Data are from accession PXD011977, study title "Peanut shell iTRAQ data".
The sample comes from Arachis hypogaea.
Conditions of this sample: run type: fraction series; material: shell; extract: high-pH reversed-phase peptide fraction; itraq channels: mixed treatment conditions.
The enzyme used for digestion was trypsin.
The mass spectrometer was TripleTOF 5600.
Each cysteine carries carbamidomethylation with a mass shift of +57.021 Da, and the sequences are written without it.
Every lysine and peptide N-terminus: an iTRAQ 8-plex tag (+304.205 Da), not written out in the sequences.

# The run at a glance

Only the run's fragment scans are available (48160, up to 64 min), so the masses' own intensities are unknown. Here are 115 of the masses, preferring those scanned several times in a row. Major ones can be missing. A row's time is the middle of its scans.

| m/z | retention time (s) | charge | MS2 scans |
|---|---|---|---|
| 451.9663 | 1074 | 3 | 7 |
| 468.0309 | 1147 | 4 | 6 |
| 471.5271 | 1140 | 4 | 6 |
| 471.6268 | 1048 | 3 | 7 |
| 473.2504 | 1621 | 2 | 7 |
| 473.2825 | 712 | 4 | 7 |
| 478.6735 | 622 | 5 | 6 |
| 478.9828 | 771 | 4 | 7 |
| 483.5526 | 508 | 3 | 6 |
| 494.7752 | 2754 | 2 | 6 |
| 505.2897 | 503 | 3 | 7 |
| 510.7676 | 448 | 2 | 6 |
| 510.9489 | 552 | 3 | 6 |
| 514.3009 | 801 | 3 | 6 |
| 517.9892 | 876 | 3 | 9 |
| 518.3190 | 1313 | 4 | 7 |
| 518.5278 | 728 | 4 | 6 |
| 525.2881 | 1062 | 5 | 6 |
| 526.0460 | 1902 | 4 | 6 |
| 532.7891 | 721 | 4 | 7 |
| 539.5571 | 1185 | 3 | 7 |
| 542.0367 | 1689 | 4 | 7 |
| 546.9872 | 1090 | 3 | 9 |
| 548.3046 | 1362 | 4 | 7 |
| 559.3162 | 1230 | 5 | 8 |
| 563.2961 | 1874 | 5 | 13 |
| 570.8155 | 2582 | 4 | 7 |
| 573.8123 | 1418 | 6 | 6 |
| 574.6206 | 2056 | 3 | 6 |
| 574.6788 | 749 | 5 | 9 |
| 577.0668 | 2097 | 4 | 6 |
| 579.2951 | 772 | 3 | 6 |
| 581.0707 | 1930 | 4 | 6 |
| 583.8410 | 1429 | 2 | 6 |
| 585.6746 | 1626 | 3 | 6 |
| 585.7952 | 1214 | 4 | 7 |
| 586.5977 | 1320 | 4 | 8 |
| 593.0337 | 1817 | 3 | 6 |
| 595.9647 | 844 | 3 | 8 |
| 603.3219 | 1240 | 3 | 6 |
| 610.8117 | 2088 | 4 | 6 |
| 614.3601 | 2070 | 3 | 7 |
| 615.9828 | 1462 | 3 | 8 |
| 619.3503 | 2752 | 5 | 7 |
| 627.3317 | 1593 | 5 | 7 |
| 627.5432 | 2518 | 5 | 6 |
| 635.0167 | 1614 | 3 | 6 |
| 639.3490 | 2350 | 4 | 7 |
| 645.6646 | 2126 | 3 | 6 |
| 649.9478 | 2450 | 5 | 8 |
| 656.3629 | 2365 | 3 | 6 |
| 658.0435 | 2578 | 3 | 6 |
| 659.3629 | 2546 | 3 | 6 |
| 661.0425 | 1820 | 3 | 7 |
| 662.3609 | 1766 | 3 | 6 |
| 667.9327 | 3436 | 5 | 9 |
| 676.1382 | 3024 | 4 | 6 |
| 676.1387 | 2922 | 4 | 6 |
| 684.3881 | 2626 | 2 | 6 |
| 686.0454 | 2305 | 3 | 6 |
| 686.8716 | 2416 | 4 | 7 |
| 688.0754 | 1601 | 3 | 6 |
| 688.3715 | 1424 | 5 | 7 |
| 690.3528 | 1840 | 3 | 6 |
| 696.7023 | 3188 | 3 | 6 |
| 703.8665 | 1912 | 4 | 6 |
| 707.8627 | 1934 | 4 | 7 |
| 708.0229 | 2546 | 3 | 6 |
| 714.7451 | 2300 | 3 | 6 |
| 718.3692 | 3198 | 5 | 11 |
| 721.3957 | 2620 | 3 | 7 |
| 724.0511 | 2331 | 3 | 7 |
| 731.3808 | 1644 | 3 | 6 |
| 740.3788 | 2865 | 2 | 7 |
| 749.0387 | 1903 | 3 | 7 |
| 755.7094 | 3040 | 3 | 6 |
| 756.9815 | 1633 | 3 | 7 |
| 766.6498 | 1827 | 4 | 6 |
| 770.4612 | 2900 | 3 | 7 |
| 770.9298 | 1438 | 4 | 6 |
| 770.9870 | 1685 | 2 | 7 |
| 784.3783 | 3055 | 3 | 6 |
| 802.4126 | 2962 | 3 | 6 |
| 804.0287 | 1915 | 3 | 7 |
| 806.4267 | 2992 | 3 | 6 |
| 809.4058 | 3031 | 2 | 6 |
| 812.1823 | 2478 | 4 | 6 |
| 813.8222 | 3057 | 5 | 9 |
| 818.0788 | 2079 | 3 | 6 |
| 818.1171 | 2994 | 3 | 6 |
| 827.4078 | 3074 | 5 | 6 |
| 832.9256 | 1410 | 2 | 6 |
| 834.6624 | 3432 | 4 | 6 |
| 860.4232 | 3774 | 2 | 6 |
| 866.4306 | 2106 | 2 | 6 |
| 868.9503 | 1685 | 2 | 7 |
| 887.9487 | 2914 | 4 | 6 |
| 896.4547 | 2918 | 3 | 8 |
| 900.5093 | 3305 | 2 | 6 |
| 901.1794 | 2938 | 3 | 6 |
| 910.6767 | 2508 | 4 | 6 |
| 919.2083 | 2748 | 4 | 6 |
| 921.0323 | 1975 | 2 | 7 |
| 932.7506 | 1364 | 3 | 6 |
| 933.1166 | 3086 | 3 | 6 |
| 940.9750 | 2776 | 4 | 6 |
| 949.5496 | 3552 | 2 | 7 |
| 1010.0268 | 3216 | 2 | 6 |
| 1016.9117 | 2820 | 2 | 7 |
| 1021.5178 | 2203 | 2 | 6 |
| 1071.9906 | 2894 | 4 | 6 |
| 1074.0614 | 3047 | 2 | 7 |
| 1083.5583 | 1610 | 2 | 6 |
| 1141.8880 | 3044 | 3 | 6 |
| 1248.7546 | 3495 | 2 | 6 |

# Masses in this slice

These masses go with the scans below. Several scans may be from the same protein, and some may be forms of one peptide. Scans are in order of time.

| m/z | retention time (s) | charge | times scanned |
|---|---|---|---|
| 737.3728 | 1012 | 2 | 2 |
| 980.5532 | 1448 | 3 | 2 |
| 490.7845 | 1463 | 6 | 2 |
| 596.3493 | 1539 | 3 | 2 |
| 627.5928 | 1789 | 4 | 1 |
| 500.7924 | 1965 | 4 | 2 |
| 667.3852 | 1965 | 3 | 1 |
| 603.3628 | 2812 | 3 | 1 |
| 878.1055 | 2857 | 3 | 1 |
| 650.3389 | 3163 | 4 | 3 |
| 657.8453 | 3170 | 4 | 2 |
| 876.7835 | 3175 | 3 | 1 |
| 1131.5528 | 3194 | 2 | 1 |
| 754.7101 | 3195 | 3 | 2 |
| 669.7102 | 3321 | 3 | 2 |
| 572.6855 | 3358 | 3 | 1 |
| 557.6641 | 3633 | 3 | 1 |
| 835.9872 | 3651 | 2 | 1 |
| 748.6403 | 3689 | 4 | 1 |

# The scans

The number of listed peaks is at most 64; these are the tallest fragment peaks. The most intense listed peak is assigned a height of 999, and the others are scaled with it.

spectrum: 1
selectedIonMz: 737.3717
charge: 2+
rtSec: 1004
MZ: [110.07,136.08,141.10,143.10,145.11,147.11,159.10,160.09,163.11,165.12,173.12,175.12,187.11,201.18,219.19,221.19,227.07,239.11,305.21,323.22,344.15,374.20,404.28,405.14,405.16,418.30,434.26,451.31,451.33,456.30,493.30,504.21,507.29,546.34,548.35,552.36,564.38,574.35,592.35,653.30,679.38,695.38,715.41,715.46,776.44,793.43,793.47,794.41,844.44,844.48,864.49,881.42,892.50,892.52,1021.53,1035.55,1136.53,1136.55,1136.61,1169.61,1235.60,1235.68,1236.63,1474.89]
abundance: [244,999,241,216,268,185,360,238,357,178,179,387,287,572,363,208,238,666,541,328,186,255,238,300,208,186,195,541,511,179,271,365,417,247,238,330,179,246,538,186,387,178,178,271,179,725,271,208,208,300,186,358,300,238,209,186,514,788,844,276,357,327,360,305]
Fragment ions:
136.08 imm Y
239.11 y2
574.35 b3-H2O
592.35 b3
679.38 b4
793.43 b6
864.49 a7
892.50 b7
1021.53 b8
1136.55 b9
Candidate: STVSGGVEDVYG
Certainty: 99%
Protein: Malic enzyme (Ahy_A05g023259, A0A445D2W2)

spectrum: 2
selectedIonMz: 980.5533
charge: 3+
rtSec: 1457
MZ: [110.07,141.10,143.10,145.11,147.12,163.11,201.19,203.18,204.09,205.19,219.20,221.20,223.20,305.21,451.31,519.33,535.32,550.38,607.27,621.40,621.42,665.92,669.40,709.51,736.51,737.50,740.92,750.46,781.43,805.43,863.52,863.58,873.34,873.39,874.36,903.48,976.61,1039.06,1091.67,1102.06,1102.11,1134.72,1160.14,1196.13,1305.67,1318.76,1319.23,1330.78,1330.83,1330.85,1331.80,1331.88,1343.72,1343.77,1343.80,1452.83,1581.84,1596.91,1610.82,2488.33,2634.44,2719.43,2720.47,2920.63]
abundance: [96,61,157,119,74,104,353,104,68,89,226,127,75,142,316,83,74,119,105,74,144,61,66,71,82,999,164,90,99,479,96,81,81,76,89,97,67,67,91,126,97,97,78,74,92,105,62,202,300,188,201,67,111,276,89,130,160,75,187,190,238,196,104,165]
Fragment ions:
110.07 imm H
305.21 intact tag
451.31 y1
550.38 y2
621.42 y3
665.92 y10^2
709.51 a1
737.50 b1
740.92 b7^2
750.46 y4
805.43 b8^2
903.48 b10^2
976.61 y6
1039.06 b13^2
1091.67 b4
1102.11 y17^2
1134.72 y8
1160.14 b15^2
1330.83 y10
1343.77 b6
1596.91 y12
Candidate: KPWAHDHEPVGTLLEAVK
Certainty: 99%
Protein: Malic enzyme (Ahy_A05g023259, A0A445D2W2)

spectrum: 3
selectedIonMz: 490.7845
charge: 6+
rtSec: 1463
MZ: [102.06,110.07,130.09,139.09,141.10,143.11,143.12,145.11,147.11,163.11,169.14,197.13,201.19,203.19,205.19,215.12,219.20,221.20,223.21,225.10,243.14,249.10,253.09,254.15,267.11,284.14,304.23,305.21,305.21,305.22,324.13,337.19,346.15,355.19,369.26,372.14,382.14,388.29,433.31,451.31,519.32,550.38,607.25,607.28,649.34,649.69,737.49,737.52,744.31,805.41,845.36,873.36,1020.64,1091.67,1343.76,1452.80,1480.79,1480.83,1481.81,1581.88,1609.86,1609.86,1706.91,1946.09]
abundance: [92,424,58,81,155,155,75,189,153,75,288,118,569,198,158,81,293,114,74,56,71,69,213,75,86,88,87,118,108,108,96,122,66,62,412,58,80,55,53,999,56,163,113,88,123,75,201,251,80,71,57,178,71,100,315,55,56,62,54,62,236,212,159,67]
The same neutral mass as scan 2, at another charge and at about the same time. Recurring here: scan 2's b1, b4, b6, y1 and y2.
Fragment ions:
110.07 imm H
305.21 intact tag
369.26 b1^2
382.14 int(DHE)
433.31 y1-H2O
451.31 y1
550.38 y2
737.52 b1
1020.64 b3
1091.67 b4
1343.76 b6
1480.83 b7
1609.86 b8
1706.91 b9
Candidate: KPWAHDHEPVGTLLEAVK
Certainty: 99%
Protein: Malic enzyme (Ahy_A05g023259, A0A445D2W2)

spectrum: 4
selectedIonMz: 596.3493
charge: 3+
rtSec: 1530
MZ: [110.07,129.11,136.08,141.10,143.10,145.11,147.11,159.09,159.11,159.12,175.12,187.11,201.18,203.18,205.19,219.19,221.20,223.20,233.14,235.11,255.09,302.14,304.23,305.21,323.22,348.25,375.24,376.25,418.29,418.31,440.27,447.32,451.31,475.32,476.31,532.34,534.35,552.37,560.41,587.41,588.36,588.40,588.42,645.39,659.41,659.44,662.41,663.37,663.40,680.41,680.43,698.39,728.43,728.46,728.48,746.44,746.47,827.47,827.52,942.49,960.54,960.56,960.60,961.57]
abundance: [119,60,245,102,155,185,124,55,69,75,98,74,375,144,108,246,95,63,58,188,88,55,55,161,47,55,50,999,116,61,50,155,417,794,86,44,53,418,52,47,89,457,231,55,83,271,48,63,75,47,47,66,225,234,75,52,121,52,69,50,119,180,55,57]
Fragment ions:
187.11 int(SV)
302.14 int(SVD)
305.21 intact tag
348.25 a1
376.25 b1
447.32 a2
451.31 y1
475.32 b2
534.35 y2-H2O
552.37 y2
560.41 a3
588.40 b3
659.44 b4
662.41 y3-H2O
663.40 y3-NH3
680.43 y3
728.46 b5-H2O
746.47 b5
827.52 b6-H2O
960.56 b7
Candidate: AVLASVDFQTK
Certainty: 99%
Protein: Serpin domain-containing protein (Ahy_A01g004462, A0A445EW59)

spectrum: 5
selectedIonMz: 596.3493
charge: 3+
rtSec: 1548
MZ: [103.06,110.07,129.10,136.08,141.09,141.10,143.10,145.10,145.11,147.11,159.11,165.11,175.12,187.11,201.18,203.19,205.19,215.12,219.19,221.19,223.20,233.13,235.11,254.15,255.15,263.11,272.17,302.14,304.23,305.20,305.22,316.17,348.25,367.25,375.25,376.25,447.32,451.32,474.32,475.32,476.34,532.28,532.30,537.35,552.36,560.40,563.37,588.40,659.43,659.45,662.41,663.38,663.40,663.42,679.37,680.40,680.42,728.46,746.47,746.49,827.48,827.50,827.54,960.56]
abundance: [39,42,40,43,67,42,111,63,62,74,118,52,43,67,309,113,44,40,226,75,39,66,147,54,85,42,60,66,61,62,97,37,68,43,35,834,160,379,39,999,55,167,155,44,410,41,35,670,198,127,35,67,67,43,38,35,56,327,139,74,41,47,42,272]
Same precursor as scan 4 and at about the same time. Recurring here: scan 4's b2, b3, b4, b5, b7, y1, y2 and y3.
Fragment ions:
348.25 a1
376.25 b1
447.32 a2
451.32 y1
475.32 b2
552.36 y2
560.40 a3
588.40 b3
659.43 b4
662.41 y3-H2O
663.40 y3-NH3
680.42 y3
728.46 b5-H2O
746.47 b5
827.50 y4
960.56 b7
Candidate: AVLASVDFQTK
Certainty: 99%
Protein: Serpin domain-containing protein (Ahy_A01g004462, A0A445EW59)

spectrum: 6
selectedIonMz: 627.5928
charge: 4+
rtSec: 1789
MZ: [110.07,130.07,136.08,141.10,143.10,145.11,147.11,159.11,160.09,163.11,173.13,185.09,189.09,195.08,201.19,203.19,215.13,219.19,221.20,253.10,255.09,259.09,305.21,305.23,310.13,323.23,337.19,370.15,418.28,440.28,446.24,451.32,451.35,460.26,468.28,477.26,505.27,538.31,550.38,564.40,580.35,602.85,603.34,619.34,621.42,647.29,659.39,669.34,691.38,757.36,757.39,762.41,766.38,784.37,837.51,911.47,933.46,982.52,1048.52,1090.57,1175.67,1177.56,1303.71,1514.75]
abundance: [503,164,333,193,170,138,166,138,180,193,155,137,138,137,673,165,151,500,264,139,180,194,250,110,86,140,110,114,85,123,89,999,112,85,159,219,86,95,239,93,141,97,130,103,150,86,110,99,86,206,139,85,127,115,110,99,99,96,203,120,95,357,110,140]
Relative to scan 2, this peptide measures about 432.30 Da lighter. The peaks in common include scan 2's y1, y2 and y3. Shifted by that mass: that scan's b6 to 911.47 (b5 here).
Fragment ions:
451.32 y1
468.28 int(PVGTL)
550.38 y2
621.42 y3
659.39 b3
766.38 b11^2
911.47 b5
1048.52 b6
1177.56 b7
Candidate: PWAHDHEPVGTLLEAVK
Certainty: 99%
Protein: Malic enzyme (Ahy_A05g023259, A0A445D2W2)

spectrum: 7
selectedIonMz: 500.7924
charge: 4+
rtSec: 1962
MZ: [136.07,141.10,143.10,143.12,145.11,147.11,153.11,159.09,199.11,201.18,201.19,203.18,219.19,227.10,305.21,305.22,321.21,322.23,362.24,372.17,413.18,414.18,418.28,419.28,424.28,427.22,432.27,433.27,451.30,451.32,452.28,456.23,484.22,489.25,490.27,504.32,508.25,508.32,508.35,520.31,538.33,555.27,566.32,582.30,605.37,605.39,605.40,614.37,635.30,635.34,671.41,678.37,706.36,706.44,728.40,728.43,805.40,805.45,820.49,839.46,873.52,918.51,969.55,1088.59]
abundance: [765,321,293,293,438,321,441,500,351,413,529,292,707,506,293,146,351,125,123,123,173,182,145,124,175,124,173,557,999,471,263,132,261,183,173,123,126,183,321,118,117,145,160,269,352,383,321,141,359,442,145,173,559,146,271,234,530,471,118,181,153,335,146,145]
Fragment ions:
136.07 imm Y
433.27 b1
451.32 y1
520.31 b2
614.37 y2
635.34 b3
671.41 y3
706.36 b4
728.43 y4
805.45 b5
918.51 b6
Candidate: QSDAVLLGAIGGYK
Certainty: 99%
Protein: Isopropylmalate dehydrogenase-like domain-containing protein (Ahy_B01g055891, A0A445AXK2)

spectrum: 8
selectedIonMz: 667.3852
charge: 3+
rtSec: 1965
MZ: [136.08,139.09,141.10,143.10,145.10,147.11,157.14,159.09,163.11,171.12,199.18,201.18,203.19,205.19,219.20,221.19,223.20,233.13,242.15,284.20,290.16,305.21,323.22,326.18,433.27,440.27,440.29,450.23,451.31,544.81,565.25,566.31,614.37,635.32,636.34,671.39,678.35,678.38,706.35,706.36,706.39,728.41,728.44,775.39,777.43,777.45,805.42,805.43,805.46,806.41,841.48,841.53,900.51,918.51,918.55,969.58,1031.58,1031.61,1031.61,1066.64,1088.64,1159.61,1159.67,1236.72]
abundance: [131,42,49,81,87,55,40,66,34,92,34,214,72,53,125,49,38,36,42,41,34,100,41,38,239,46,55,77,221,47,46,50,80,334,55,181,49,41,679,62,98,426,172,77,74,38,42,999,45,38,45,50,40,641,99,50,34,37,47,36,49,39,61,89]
The same neutral mass as scan 7, at another charge and at about the same time. Recurring here: scan 7's b1, b4, b5, b6, y1 and y2.
Fragment ions:
136.08 imm Y
284.20 int(AVL)
305.21 intact tag
433.27 b1
451.31 y1
614.37 y2
635.32 b3
671.39 y3
706.36 b4
728.41 y4
805.43 b5
900.51 b6-H2O
918.51 b6
969.58 y7
1031.61 b7
1088.64 b8
1159.67 b9
Candidate: QSDAVLLGAIGGYK
Certainty: 99%
Protein: Isopropylmalate dehydrogenase-like domain-containing protein (Ahy_B01g055891, A0A445AXK2)

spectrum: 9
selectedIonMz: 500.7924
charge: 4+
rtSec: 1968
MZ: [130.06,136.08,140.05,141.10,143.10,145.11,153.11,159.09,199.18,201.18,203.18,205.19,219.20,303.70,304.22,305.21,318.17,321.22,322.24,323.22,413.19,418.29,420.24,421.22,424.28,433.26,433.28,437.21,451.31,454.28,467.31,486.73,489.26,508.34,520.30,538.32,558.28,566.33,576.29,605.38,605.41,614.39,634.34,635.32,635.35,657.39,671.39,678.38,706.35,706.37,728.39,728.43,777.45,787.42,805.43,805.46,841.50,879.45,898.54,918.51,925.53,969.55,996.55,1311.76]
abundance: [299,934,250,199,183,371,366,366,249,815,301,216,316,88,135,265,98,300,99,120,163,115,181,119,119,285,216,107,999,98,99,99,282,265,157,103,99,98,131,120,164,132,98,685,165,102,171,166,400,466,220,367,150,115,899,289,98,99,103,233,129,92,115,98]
Same precursor as scan 7 and at about the same time. Shared peaks include scan 7's b2, b4, b6, y1, y2 and y4.
Fragment ions:
136.08 imm Y
305.21 intact tag
451.31 y1
520.30 b2
614.39 y2
635.32 b3
671.39 y3
706.37 b4
728.43 y4
787.42 b5-H2O
805.43 b5
841.50 y5
918.51 b6
969.55 y7
1311.76 b11-H2O
Candidate: QSDAVLLGAIGGYK
Certainty: 99%
Protein: Isopropylmalate dehydrogenase-like domain-containing protein (Ahy_B01g055891, A0A445AXK2)

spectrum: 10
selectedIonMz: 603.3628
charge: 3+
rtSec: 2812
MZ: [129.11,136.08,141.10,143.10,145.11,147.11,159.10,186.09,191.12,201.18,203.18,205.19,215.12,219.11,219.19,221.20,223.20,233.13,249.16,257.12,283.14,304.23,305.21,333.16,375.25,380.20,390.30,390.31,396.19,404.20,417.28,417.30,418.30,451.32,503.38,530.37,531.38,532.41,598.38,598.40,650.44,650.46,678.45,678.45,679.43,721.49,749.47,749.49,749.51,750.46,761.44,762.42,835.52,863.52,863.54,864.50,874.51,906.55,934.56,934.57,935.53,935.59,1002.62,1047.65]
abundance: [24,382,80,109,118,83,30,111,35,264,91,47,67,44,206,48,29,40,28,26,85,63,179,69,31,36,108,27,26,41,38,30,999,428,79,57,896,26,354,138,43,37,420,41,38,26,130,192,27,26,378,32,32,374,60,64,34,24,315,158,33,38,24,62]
Fragment ions:
136.08 imm Y
191.12 int(FA-CO)
219.11 int(FA)
257.12 int(ANA)
305.21 intact tag
333.16 int(FAN)
390.30 a1
404.20 int(FANA)
418.30 b1
451.32 y1
503.38 a2
531.38 b2
598.38 y2
650.46 a3
678.45 b3
721.49 a4
749.49 b4
761.44 y3
863.52 b5
934.57 b6
1047.65 b7
Candidate: LIFANAIYFK
Certainty: 99%
Protein: Serpin domain-containing protein (Ahy_A01g004462, A0A445EW59)

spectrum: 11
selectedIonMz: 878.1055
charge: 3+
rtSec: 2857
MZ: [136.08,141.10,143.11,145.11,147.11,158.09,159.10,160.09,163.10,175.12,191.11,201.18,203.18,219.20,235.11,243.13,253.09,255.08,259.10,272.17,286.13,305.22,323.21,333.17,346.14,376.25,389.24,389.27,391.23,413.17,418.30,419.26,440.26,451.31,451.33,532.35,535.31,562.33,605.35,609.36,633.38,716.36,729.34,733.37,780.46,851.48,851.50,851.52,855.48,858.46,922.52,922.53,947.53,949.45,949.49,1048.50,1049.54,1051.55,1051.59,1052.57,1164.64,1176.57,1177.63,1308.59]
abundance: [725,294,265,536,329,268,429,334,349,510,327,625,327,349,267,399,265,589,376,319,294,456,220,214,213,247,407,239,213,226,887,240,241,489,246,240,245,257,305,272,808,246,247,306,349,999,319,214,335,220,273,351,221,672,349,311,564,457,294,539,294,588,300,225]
Fragment ions:
158.09 y1-NH3
175.12 y1
389.24 y3
418.30 b1
633.38 b4
716.36 y6-NH3
733.37 y6
780.46 b5
851.50 b6
922.53 b7
949.45 y8
1051.59 b8
1164.64 b9
1176.57 y10
Candidate: IGSAFAAELGTMQVSEQTDTLR at M+3
Certainty: 80%
Competing matches: IGSAFAAELGTMQ(deam)VSEQTDTLR at M+2 (15%)
Protein: Protein TRIGALACTOSYLDIACYLGLYCEROL 1, chloroplastic (Ahy_A03g010278, A0A445DM49)

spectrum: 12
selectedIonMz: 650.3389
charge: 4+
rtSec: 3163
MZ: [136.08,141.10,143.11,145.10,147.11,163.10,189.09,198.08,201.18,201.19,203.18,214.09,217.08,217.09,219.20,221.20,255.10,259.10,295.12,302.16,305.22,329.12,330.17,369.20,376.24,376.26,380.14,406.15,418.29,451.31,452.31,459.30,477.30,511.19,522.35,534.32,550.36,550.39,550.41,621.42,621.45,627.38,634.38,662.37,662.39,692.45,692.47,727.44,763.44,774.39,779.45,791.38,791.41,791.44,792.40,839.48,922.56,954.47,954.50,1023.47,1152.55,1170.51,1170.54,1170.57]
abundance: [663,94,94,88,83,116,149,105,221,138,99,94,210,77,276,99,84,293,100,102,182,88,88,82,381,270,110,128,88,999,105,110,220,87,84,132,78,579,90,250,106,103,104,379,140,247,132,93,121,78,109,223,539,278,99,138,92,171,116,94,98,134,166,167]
Fragment ions:
136.08 imm Y
217.08 int(SE)
330.17 int(SEL)
376.24 b1
380.14 int(EYS)
451.31 y1
477.30 b2
534.32 b3
550.39 y2
621.42 y3
634.38 a4
662.37 b4
692.47 y4
774.39 b5-NH3
791.41 b5
839.48 y5
922.56 y6-CH4SO
954.47 b6
1152.55 b8-H2O
1170.57 b8
Candidate: ATGQEYSELLSEFM(ox)AAVK
Certainty: 99%
Protein: Malic enzyme (Ahy_A05g023259, A0A445D2W2)

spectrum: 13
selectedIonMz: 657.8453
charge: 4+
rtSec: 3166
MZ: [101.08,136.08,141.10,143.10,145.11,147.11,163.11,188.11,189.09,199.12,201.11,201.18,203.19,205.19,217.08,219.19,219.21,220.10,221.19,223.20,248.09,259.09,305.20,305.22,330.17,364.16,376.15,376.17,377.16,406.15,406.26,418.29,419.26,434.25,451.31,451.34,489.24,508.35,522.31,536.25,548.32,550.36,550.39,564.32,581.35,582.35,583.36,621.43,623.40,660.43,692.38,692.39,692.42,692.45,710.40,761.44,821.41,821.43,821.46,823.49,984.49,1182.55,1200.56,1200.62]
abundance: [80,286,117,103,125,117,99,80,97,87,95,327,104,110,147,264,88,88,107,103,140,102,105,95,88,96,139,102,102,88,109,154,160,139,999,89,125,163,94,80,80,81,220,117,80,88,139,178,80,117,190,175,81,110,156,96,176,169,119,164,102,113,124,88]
Fragment ions:
330.17 int(SEL)
406.26 b1
451.31 y1
550.39 y2
621.43 y3
692.39 b4
692.45 y4
821.43 b5
984.49 b6
1182.55 b8-H2O
1200.56 b8
Candidate: TTGQEYSELLSEFM(ox)AAVK
Certainty: 99%
Protein: a variant or close relative of Malic enzyme (Ahy_A05g023259, A0A445D2W2)

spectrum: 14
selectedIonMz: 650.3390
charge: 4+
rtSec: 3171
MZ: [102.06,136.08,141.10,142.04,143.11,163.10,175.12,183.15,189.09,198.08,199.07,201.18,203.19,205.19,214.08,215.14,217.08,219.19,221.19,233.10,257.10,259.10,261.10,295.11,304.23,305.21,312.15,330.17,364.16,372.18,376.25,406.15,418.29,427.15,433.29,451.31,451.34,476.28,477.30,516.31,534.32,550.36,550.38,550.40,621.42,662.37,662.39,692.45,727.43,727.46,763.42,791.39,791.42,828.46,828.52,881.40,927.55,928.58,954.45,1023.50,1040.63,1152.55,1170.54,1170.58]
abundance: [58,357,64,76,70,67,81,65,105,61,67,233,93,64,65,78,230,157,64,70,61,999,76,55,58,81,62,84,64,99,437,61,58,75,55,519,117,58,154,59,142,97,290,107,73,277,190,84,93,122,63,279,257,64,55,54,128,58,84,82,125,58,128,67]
Same precursor as scan 12 and at about the same time. Recurring here: that scan's b3, b4, b5, b8, y1, y2, y3 and y4.
Fragment ions:
376.25 b1
451.31 y1
477.30 b2
516.31 b3-H2O
534.32 b3
550.38 y2
621.42 y3
662.37 b4
692.45 y4
763.42 a5
791.42 b5
1023.50 b7-H2O
1152.55 b8-H2O
1170.54 b8
Candidate: ATGQEYSELLSEFM(ox)AAVK
Certainty: 99%
Protein: Malic enzyme (Ahy_A05g023259, A0A445D2W2)

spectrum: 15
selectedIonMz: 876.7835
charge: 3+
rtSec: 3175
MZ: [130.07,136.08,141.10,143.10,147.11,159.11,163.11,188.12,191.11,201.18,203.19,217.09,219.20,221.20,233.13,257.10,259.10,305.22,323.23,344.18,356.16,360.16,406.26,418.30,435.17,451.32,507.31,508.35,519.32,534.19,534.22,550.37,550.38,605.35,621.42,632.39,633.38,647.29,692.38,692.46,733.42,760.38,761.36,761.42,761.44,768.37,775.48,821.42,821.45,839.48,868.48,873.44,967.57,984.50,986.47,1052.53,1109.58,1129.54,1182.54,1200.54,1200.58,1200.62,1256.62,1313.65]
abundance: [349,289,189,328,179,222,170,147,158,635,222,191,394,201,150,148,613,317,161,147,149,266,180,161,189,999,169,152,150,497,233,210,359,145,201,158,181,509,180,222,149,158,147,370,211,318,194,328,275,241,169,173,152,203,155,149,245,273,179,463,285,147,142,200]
Same neutral mass as scan 13, at another charge and at about the same time. Recurring here: that scan's b4, b5, b6, b8, y1, y2, y3 and y4.
Fragment ions:
136.08 imm Y
406.26 b1
451.32 y1
507.31 b2
550.38 y2
621.42 y3
692.38 b4
692.46 y4
821.42 b5
984.50 b6
1052.53 y16-H2O^2
1182.54 b8-H2O
1200.58 b8
1313.65 b9
Candidate: TTGQEYSELLSEFM(ox)AAVK
Certainty: 99%
Protein: a variant or close relative of Malic enzyme (Ahy_A05g023259, A0A445D2W2)

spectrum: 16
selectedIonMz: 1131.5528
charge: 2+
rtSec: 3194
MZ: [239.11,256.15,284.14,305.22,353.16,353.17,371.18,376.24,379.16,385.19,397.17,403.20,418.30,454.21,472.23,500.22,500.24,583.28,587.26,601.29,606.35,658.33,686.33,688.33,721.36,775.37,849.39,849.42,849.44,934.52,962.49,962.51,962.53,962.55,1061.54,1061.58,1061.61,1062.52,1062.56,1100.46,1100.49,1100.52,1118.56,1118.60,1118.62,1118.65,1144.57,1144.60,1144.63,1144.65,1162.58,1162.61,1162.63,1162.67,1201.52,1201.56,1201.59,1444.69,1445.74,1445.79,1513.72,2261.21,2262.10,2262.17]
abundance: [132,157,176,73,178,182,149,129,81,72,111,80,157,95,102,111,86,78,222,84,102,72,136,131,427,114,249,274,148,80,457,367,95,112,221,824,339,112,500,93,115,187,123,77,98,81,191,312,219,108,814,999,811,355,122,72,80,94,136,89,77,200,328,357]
Fragment ions:
239.11 y2
376.24 b1
379.16 y4-H2O
397.17 y4
583.28 y6
606.35 b3
721.36 b4
849.42 b5
962.51 b6
1061.58 b7
1100.52 y10
1144.63 b8-H2O
1162.63 b8
1201.56 y11
1445.74 b10
Candidate: ATEDQLVTPWSFSVASGY
Certainty: 99%
Protein: Malic enzyme (Ahy_A05g023259, A0A445D2W2)

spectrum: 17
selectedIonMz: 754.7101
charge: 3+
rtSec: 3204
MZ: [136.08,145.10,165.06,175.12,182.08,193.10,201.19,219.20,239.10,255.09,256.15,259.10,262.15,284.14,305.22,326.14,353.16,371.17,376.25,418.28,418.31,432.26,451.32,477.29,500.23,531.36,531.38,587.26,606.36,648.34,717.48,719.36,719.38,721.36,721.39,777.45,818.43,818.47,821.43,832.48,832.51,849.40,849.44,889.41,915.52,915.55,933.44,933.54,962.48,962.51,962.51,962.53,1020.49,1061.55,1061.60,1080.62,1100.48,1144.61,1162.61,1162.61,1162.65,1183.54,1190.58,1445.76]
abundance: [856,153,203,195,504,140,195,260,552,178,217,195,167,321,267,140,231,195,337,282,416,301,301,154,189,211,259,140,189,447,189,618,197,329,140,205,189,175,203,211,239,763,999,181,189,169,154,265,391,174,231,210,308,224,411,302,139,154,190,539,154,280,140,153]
The same neutral mass as scan 16, at another charge and at about the same time. Shared peaks include scan 16's b1, b4, b6, b7, b8, b10 and y2.
Fragment ions:
136.08 imm Y
182.08 y1
239.10 y2
305.22 intact tag
371.17 int(PWS)
376.25 b1
721.36 b4
821.43 a5
849.44 b5
962.51 b6
1061.60 b7
1144.61 b8-H2O
1162.61 b8
1183.54 y11-H2O
1445.76 b10
Candidate: ATEDQLVTPWSFSVASGY
Certainty: 99%
Protein: Malic enzyme (Ahy_A05g023259, A0A445D2W2)

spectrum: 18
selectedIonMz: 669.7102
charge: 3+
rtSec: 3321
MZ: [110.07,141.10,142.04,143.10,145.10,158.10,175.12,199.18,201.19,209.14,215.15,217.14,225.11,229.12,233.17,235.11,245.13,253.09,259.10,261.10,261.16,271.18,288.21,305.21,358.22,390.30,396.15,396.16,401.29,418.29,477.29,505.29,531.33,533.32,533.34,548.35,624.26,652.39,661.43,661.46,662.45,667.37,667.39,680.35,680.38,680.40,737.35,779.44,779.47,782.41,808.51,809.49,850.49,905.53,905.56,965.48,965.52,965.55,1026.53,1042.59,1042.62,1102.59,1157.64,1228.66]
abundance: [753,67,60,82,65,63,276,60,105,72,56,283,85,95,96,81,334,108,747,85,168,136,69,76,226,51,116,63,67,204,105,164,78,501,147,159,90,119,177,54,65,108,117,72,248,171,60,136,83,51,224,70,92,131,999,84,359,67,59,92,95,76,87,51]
Fragment ions:
110.07 imm H
175.12 y1
253.09 int(DH)
271.18 y2-NH3
358.22 int(PFL)
390.30 a1
401.29 y3
418.29 b1
531.33 y4-NH3
533.32 b2
548.35 y4
652.39 a3
661.43 y5
680.40 b3
779.47 b4
808.51 y6
850.49 b5
905.56 y7
965.52 b6
1042.62 y8
1102.59 b7
1157.64 y9
1228.66 y10
Candidate: IDFVADHPFLFLIR
Certainty: 99%
Protein: Serpin domain-containing protein (Ahy_A01g004462, A0A445EW59)

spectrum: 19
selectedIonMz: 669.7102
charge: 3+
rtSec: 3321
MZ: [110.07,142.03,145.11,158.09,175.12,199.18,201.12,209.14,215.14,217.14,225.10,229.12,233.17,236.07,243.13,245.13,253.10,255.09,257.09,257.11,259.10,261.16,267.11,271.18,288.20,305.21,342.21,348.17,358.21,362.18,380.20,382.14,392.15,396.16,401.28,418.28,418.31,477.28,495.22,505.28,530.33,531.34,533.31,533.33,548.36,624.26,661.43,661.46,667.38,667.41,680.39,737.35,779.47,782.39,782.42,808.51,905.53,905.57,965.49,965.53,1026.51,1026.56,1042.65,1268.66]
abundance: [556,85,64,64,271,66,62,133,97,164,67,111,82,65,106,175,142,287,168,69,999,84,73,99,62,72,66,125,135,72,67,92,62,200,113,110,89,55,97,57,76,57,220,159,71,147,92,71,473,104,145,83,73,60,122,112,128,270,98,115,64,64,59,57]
The same precursor as scan 18 and at about the same time. The peaks in common include scan 18's b3, b4, b6, y1, y3, y5, y6 and y7.
Fragment ions:
110.07 imm H
158.09 y1-NH3
175.12 y1
271.18 y2-NH3
288.20 y2
305.21 intact tag
358.21 int(PFL)
401.28 y3
505.28 int(PFLF)
533.33 b2
548.36 y4
661.43 y5
680.39 b3
779.47 b4
808.51 y6
905.57 y7
965.53 b6
Candidate: IDFVADHPFLFLIR
Certainty: 99%
Protein: Serpin domain-containing protein (Ahy_A01g004462, A0A445EW59)

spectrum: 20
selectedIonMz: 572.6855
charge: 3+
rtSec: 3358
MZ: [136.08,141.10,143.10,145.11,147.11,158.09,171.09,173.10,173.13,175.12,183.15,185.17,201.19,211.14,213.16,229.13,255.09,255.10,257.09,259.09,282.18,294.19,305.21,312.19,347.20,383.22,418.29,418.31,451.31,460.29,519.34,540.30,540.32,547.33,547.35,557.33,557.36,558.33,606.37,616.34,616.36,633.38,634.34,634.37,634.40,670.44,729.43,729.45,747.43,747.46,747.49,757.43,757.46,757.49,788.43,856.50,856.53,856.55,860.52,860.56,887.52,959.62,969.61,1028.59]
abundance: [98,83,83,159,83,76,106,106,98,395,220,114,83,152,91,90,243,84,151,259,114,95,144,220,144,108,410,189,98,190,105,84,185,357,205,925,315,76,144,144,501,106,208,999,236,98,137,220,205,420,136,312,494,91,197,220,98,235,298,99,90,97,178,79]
Fragment ions:
158.09 y1-NH3
211.14 int(LP)
229.13 y2-NH3
305.21 intact tag
312.19 int(PLT)
347.20 y3
418.29 b1
460.29 y4
519.34 a2
540.30 y5-NH3
547.33 b2
557.33 y5
606.37 a3
616.36 b3-H2O
634.37 b3
729.45 b4-H2O
747.46 b4
757.46 y7
856.53 y8
959.62 b6
969.61 y9
Candidate: IESILVSLPLTAR
Certainty: 99%
Protein: coproporphyrinogen oxidase (Ahy_B07g088937, A0A444YFW7)

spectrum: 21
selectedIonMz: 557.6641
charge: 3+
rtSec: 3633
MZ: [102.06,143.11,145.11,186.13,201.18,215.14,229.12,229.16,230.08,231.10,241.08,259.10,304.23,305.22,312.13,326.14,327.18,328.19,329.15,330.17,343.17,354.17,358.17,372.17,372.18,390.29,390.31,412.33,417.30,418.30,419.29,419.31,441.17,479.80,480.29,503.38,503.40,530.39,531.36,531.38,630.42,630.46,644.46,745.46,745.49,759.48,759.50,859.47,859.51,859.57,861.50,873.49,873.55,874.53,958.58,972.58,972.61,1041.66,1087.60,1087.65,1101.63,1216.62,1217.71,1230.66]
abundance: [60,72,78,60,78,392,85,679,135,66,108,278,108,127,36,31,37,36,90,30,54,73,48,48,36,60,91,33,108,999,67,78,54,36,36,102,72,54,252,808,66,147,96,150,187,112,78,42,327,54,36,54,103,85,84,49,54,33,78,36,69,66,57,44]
Fragment ions:
229.12 int(VE)
229.16 y2
241.08 int(EE-H2O)
259.10 int(EE)
329.15 int(VDN)
390.31 a1
418.30 b1
531.38 b2
630.46 b3
745.49 b4
859.51 b5
958.58 b6
Candidate: LLVDNVEELLPI
Certainty: 99%
Protein: Malic enzyme (Ahy_A05g023259, A0A445D2W2)

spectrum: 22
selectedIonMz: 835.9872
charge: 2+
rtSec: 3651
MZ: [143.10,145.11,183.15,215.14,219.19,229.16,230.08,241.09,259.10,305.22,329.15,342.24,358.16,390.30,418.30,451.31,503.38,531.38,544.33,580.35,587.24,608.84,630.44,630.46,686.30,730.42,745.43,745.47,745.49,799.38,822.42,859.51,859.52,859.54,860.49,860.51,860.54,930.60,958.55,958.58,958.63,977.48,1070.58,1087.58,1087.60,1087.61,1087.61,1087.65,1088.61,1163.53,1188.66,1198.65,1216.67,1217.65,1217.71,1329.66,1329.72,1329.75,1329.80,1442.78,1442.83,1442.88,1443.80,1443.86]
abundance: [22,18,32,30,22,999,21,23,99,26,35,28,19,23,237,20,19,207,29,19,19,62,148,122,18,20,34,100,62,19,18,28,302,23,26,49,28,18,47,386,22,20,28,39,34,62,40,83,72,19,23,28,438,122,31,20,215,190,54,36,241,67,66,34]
The same neutral mass as scan 21, in a different charge state and at about the same time. Shared peaks include scan 21's b1, b2, b3, b5, b6 and y2.
Fragment ions:
229.16 y2
329.15 int(VDN)
342.24 y3
390.30 a1
418.30 b1
503.38 a2
531.38 b2
630.46 b3
745.47 b4
859.52 b5
958.58 b6
1070.58 b7-NH3
1087.61 b7
1198.65 b8-H2O
1216.67 b8
1329.75 b9
1442.83 b10
Candidate: LLVDNVEELLPI
Certainty: 99%
Protein: Malic enzyme (Ahy_A05g023259, A0A445D2W2)

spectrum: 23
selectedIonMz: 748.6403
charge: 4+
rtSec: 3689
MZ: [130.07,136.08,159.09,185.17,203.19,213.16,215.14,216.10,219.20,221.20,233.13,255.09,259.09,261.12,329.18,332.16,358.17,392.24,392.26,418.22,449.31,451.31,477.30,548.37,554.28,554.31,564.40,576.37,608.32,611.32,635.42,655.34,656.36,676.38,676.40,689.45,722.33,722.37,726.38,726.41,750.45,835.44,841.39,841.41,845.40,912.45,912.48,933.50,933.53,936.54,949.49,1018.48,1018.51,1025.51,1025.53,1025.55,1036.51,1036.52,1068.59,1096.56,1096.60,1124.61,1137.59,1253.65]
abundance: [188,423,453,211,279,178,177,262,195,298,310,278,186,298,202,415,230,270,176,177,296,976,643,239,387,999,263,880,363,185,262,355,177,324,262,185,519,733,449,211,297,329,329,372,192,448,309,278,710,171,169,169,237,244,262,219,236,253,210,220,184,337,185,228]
Fragment ions:
329.18 int(SQL)
392.24 b1
554.28 y12-NH3^2
554.31 y6
608.32 b3
655.34 y7
722.37 b4
726.38 y8
835.44 b5
841.41 y9
912.45 y10
949.49 b6
1018.51 b7-H2O
1025.53 y11
1036.52 b7
1124.61 y12
Candidate: STDNLNSFASQLVSVVLADATPAGGPR
Certainty: 99%
Protein: a variant or close relative of Serpin domain-containing protein (Ahy_A01g004462, A0A445EW59)

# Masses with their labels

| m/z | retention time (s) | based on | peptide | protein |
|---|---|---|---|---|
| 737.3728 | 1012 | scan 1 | STVSGGVEDVYG | Malic enzyme (A0A445D2W2) |
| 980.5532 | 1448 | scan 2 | KPWAHDHEPVGTLLEAVK | Malic enzyme (A0A445D2W2) |
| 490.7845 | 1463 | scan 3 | KPWAHDHEPVGTLLEAVK | Malic enzyme (A0A445D2W2) |
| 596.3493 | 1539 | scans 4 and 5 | AVLASVDFQTK | Serpin domain-containing protein (A0A445EW59) |
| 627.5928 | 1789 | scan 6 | PWAHDHEPVGTLLEAVK | Malic enzyme (A0A445D2W2) |
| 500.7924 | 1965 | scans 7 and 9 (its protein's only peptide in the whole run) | QSDAVLLGAIGGYK | Isopropylmalate dehydrogenase-like domain-containing protein (A0A445AXK2) (rests on one peptide) |
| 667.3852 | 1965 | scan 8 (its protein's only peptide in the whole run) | QSDAVLLGAIGGYK | Isopropylmalate dehydrogenase-like domain-containing protein (A0A445AXK2) (rests on one peptide) |
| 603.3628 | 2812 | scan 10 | LIFANAIYFK | Serpin domain-containing protein (A0A445EW59) |
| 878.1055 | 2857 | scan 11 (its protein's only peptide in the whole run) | IGSAFAAELGTMQVSEQTDTLR at M+3 (uncertain) | Protein TRIGALACTOSYLDIACYLGLYCEROL 1, chloroplastic (A0A445DM49) (rests on one peptide) |
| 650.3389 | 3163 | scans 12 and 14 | ATGQEYSELLSEFM(ox)AAVK | Malic enzyme (A0A445D2W2) |
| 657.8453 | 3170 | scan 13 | TTGQEYSELLSEFM(ox)AAVK | a variant or close relative of Malic enzyme (A0A445D2W2) |
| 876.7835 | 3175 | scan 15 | TTGQEYSELLSEFM(ox)AAVK | a variant or close relative of Malic enzyme (A0A445D2W2) |
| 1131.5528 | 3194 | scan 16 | ATEDQLVTPWSFSVASGY | Malic enzyme (A0A445D2W2) |
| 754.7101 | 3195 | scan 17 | ATEDQLVTPWSFSVASGY | Malic enzyme (A0A445D2W2) |
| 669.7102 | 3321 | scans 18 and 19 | IDFVADHPFLFLIR | Serpin domain-containing protein (A0A445EW59) |
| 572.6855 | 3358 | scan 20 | IESILVSLPLTAR | coproporphyrinogen oxidase (A0A444YFW7) |
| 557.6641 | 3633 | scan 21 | LLVDNVEELLPI | Malic enzyme (A0A445D2W2) |
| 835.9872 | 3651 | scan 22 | LLVDNVEELLPI | Malic enzyme (A0A445D2W2) |
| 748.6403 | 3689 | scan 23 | STDNLNSFASQLVSVVLADATPAGGPR | a variant or close relative of Serpin domain-containing protein (A0A445EW59) |

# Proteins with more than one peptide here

- Scans 1, 2, 3, 6, 12, 13, 14, 15, 16, 17, 21 and 22: 7 peptides of Malic enzyme (Ahy_A05g023259, A0A445D2W2) or of its close relatives.
- Scans 4, 5, 10, 18, 19 and 23: 4 peptides of Serpin domain-containing protein (Ahy_A01g004462, A0A445EW59) or of its close relatives.